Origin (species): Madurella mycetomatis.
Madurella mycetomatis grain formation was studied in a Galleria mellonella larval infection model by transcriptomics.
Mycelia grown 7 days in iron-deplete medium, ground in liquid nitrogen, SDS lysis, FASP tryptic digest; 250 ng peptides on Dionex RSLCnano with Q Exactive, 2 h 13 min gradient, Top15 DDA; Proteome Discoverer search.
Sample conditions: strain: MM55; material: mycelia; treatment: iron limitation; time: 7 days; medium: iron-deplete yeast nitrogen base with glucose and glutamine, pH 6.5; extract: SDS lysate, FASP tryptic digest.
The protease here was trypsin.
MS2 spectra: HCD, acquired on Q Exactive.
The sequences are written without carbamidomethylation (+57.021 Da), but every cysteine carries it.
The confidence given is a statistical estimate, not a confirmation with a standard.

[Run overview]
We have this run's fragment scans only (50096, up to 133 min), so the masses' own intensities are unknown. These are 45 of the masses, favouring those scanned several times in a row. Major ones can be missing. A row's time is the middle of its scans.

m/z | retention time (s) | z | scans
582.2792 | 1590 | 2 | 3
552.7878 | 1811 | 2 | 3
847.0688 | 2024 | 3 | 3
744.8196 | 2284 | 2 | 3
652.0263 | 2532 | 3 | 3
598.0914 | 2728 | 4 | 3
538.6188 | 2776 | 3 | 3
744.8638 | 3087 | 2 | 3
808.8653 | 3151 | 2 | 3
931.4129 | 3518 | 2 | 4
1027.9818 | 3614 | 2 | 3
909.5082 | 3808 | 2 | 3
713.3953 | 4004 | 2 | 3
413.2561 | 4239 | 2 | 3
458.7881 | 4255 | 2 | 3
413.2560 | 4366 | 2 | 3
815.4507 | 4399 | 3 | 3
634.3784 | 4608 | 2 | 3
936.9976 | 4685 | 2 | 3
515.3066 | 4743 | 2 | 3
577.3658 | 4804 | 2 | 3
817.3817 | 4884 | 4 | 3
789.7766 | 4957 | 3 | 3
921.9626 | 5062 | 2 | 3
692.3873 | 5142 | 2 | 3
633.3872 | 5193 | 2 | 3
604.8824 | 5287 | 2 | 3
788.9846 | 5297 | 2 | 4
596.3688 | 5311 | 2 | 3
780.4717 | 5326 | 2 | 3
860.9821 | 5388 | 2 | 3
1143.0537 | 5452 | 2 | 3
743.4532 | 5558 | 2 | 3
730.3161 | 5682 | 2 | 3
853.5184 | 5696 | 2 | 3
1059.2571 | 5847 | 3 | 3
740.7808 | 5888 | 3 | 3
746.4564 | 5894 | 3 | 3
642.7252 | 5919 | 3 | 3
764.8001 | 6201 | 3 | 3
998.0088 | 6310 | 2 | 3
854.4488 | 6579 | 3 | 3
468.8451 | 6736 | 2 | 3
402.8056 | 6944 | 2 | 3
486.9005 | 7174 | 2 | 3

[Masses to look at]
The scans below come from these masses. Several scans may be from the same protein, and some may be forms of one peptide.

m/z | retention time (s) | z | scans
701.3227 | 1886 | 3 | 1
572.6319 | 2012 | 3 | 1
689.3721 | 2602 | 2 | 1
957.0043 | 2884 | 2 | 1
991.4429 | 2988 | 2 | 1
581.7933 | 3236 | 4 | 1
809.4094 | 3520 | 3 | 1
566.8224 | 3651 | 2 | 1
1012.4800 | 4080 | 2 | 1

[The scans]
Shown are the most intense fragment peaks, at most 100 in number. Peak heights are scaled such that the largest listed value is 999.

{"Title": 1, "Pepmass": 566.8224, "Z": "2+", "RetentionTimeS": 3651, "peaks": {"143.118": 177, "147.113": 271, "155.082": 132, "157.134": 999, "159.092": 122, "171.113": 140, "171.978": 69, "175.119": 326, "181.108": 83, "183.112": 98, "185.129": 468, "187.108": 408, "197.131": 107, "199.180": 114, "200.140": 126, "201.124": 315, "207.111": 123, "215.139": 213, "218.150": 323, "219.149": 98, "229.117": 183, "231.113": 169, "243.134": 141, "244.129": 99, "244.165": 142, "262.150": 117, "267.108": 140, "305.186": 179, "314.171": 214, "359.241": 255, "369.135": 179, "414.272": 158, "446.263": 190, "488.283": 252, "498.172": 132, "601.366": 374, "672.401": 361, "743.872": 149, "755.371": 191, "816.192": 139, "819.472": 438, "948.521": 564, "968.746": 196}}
Explained peaks: {"y1+ +R": 175.119, "y3+ +AI": 359.241, "y4+ +E": 488.283, "y5+ +I": 601.366, "y6+ +A": 672.401, "y7+ +F": 819.472, "y8+ +E": 948.521, "b2+ +AL": 185.129, "b3+ +E": 314.171, "a2+": 157.134, "int(LE-CO)": 215.139, "int(LE)": 243.134}
Candidate: ALEFAIEAIR 0.99
From: E3 ubiquitin-protein ligase listerin (MMYC01_203780, A0A175W7L0)

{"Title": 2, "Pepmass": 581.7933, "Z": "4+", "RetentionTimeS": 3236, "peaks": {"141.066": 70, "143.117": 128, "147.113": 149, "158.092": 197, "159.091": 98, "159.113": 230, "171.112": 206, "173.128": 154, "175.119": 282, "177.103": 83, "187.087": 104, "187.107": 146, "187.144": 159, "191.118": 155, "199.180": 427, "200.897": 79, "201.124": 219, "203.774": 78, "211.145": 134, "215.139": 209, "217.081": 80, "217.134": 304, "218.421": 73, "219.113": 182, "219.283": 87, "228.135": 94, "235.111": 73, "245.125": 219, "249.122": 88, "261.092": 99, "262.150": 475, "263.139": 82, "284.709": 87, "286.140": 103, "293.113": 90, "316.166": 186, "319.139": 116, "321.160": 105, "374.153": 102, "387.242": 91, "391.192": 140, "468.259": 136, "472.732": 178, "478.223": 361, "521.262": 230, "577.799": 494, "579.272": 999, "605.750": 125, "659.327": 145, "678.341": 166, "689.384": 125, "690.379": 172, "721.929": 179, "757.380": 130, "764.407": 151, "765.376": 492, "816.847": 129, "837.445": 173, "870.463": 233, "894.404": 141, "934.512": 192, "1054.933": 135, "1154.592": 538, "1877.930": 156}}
Explained peaks: {"y1+ +R": 175.119, "y2+ +S": 262.150, "y3+ +E": 391.192, "y4+ +S": 478.223, "y5+ +T": 579.272, "y6+ +V": 678.341, "y7+ +S": 765.376, "y8+ +E": 894.404, "b2+ +IP": 211.145, "b11+": 1154.592, "b11++": 577.799, "y1-NH3+": 158.092, "y2-NH3+": 245.125, "int(LGD)": 286.140}
Candidate: IPHAHLAELGDIYESVTSESR 0.99
From: E3 ubiquitin-protein ligase listerin (MMYC01_203780, A0A175W7L0)

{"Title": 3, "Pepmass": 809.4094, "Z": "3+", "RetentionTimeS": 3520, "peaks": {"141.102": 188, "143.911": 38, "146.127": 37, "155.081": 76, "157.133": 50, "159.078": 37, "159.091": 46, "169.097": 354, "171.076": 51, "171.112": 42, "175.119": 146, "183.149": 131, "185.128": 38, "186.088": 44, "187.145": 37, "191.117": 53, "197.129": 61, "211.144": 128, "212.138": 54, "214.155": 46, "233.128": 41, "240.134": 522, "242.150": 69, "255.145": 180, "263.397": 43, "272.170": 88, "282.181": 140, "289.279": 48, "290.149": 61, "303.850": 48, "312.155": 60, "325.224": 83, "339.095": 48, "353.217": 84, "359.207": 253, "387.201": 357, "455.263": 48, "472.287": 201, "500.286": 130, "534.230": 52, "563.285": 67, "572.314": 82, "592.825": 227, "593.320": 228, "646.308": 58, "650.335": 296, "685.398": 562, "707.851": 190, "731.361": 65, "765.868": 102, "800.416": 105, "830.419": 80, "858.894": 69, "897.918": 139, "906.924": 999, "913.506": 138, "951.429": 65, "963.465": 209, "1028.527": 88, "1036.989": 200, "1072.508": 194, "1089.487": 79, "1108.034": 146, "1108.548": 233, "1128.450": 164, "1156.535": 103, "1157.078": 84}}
Explained peaks: {"y1+ +R": 175.119, "y2+ +P": 272.170, "y5+ +TAQ": 572.314, "y6+ +L": 685.398, "y7+ +D": 800.416, "y8+ +I": 913.506, "y9+ +D": 1028.527, "y10++ +R": 592.825, "y11++ +D": 650.335, "y12++ +D": 707.851, "y16++": 906.924, "y17++ +L": 963.465, "y18++ +F": 1036.989, "y19++ +A": 1072.508, "y20++ +A": 1108.034, "b2+ +IP": 211.144, "b3+ +A": 282.181, "b4+ +A": 353.217, "b5+ +F": 500.286, "y2-NH3+": 255.145, "y16-H2O++": 897.918, "b11-H2O+": 1108.548, "a2+": 183.149, "a4+": 325.224, "int(PA-CO)": 141.102, "int(PG)": 155.081, "int(PA)": 169.097, "int(PAA)": 240.134, "int(AAF)": 290.149, "int(PAAF)": 387.201}
Candidate: IPAAFLPGEDDDRDIDLTAQPR as its M+1 isotope 0.99
From: DNA replication licensing factor MCM2 (MMYC01_200308, A0A175WE06)

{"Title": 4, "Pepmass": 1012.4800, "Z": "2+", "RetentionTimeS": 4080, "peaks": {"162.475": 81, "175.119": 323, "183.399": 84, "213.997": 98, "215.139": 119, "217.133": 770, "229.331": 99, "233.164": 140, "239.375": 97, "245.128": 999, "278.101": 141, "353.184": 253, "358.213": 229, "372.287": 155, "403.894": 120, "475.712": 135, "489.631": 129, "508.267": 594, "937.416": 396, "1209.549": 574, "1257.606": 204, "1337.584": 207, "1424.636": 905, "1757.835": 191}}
Explained peaks: {"y1+ +R": 175.119, "y3+ +FW": 508.267, "y8+": 937.416, "y12+": 1337.584, "a2+": 215.139, "int(PF-CO)": 217.133, "int(PF)": 245.128, "int(PFI)": 358.213}
Candidate: LEPFISQGSQGGAEDFWR 0.90
From: E3 ubiquitin-protein ligase listerin (MMYC01_203780, A0A175W7L0)

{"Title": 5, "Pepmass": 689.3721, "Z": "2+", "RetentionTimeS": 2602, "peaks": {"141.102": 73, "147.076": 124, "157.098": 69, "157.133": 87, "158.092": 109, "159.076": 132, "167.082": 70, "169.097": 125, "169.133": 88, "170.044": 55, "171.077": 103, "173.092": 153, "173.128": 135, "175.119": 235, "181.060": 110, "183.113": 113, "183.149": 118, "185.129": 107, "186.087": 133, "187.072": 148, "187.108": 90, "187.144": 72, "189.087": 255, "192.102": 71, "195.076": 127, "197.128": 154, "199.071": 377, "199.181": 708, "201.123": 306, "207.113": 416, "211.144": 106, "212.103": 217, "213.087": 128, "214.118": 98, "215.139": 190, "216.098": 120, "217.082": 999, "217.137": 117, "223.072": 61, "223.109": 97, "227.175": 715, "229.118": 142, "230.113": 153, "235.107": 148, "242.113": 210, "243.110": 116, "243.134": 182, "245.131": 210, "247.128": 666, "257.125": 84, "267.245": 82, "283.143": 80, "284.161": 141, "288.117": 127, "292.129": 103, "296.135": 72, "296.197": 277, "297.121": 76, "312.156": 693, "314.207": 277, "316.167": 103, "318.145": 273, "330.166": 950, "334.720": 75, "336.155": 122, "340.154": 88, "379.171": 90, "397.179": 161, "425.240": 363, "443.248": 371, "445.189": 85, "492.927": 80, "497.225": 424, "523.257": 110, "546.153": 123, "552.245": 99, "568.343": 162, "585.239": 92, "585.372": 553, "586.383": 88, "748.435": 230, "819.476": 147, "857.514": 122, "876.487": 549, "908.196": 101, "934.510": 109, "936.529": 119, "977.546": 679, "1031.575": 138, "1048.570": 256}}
Explained peaks: {"y1+ +R": 175.119, "y5+": 585.372, "y6+ +Y": 748.435, "y7+ +A": 819.476, "y8+ +G": 876.487, "y9+ +T": 977.546, "y10+ +A": 1048.570, "b2+ +ES": 217.082, "b3+ +L": 330.166, "y1-NH3+": 158.092, "y5-NH3+": 568.343, "b2-H2O+": 199.071, "b3-H2O+": 312.156, "a2+": 189.087, "int(ATG-H2O)": 212.103, "int(ATG)": 230.113, "int(GAY)": 292.129, "int(ITV-H2O)": 296.197, "int(ITV)": 314.207}
Candidate: ESLATGAYPITVR 0.99
From: DNA replication licensing factor MCM2 (MMYC01_200308, A0A175WE06)

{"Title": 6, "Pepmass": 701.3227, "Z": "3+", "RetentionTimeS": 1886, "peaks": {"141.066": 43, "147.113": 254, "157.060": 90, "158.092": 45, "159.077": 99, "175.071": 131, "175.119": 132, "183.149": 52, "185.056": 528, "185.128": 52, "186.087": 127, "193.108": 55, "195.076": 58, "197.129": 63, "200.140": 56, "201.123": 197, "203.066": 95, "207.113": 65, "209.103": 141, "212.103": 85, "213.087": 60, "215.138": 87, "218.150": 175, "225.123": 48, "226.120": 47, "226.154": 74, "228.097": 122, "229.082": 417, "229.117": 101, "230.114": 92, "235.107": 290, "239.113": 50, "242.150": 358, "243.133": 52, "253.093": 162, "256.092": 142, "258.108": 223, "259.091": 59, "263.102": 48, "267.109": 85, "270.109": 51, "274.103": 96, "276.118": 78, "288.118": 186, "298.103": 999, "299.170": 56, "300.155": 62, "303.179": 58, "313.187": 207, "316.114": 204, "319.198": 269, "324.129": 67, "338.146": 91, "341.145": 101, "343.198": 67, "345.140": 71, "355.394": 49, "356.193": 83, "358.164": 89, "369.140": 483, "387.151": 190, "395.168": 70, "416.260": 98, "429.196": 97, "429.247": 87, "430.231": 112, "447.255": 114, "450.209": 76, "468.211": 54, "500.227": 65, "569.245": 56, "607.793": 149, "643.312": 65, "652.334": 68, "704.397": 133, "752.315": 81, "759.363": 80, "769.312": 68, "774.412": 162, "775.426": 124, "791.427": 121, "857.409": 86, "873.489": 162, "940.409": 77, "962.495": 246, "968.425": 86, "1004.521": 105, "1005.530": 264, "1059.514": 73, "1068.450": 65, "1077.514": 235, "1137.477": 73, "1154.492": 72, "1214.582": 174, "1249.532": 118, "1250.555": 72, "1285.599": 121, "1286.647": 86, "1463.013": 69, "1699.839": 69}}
Explained peaks: no assignments
Candidate: no reliable match

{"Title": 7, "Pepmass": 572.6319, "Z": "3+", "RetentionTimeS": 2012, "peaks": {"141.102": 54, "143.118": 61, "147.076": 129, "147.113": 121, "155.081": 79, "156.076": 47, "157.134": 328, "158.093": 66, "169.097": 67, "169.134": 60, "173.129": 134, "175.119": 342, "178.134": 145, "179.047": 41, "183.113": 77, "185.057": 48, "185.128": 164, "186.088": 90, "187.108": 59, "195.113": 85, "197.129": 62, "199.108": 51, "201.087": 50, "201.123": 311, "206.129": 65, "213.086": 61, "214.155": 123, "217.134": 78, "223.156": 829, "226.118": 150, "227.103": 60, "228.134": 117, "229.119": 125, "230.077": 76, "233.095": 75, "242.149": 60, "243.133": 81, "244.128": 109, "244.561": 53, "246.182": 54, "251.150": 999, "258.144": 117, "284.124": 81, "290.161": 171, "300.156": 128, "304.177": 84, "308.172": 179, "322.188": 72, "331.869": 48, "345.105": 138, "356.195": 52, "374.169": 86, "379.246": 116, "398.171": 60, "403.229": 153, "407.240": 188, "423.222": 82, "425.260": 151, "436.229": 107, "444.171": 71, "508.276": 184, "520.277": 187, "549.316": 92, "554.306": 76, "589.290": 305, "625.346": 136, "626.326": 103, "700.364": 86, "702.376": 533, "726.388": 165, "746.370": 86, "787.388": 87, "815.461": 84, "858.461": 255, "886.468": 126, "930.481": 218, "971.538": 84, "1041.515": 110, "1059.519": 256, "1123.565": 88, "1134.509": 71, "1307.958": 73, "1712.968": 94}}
Explained peaks: {"y1+ +R": 175.119, "y3+ +HI": 425.260, "y4+ +E": 554.306, "y5+ +A": 625.346, "y6+ +T": 726.388, "y8+ +GF": 930.481, "y9+ +E": 1059.519, "b2+ +AL": 185.128, "b3+ +D": 300.156, "y1-NH3+": 158.093, "y9-H2O+": 1041.515, "a2+": 157.134}
Candidate: ALDLDKEGFTAEHIR as its M+1 isotope 0.99
From: E3 ubiquitin-protein ligase listerin (MMYC01_203780, A0A175W7L0)

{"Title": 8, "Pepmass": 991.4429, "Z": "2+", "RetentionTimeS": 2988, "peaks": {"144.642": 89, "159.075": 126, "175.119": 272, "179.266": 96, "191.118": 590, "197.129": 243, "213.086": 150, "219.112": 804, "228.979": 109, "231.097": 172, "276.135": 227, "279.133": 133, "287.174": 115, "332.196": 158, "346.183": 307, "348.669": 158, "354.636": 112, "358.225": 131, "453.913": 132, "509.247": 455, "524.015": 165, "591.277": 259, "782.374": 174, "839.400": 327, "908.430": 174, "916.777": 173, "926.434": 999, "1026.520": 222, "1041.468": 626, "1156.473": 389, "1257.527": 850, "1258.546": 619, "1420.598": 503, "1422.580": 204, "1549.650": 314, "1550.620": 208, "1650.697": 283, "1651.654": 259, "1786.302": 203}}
Explained peaks: {"y1+ +R": 175.119, "y3+ +GN": 346.183, "y4+ +Y": 509.247, "y7+ +SSV": 782.374, "y8+ +G": 839.400, "y9+ +S": 926.434, "y10+ +D": 1041.468, "y11+ +D": 1156.473, "y12+ +T": 1257.527, "y13+ +Y": 1420.598, "y14+ +E": 1549.650, "y15+ +T": 1650.697, "b2+ +AF": 219.112, "b3+ +L": 332.196, "y9-H2O+": 908.430, "a2+": 191.118, "int(TE-H2O)": 213.086, "int(TE)": 231.097}
Candidate: AFLTEYTDDSGSSVYGNR 0.99
From: DNA replication licensing factor MCM2 (MMYC01_200308, A0A175WE06)

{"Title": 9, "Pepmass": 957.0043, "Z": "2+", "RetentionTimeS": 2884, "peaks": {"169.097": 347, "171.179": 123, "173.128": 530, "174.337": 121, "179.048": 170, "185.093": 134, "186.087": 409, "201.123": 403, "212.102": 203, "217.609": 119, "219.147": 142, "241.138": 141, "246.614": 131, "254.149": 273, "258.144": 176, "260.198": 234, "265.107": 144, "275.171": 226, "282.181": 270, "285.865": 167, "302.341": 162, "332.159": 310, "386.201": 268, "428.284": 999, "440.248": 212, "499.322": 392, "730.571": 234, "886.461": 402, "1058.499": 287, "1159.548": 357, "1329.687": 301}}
Explained peaks: {"y2+ +LK": 260.198, "y4+ +PA": 428.284, "y5+ +A": 499.322, "y9+": 886.461, "y11+ +GD": 1058.499, "y12+ +T": 1159.548, "y14+ +AV": 1329.687, "b2+ +SL": 201.123, "b3+ +G": 258.144, "b4+ +Q": 386.201, "a2+": 173.128, "int(AP)": 169.097, "int(GQ)": 186.087, "int(PAL)": 282.181}
Candidate: SLGQVVAVTGDGTNDAPALK 0.99
From: Calcium-transporting ATPase 2 (MMYC01_208623, A0A175VY45)

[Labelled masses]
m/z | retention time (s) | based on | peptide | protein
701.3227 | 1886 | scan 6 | no label | -
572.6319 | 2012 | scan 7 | ALDLDKEGFTAEHIR as its M+1 isotope | E3 ubiquitin-protein ligase listerin (A0A175W7L0)
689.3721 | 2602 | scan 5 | ESLATGAYPITVR | DNA replication licensing factor MCM2 (A0A175WE06)
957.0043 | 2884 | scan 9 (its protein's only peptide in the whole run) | SLGQVVAVTGDGTNDAPALK | Calcium-transporting ATPase 2 (A0A175VY45) (rests on one peptide)
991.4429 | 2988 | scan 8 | AFLTEYTDDSGSSVYGNR | DNA replication licensing factor MCM2 (A0A175WE06)
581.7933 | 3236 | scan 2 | IPHAHLAELGDIYESVTSESR | E3 ubiquitin-protein ligase listerin (A0A175W7L0)
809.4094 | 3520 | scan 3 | IPAAFLPGEDDDRDIDLTAQPR as its M+1 isotope | DNA replication licensing factor MCM2 (A0A175WE06)
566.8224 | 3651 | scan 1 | ALEFAIEAIR | E3 ubiquitin-protein ligase listerin (A0A175W7L0)
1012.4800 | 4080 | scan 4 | LEPFISQGSQGGAEDFWR | E3 ubiquitin-protein ligase listerin (A0A175W7L0)

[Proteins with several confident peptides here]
- Scans 1, 2, 4 and 7: 4 peptides of E3 ubiquitin-protein ligase listerin (MMYC01_203780, A0A175W7L0). These scans cover residues 172-181, 320-337, 1209-1229 and 1345-1359 of its 1602 residues.
- Scans 3, 5 and 8: 3 peptides of DNA replication licensing factor MCM2 (MMYC01_200308, A0A175WE06). These scans cover residues 143-164, 219-236 and 786-798 of its 882 residues.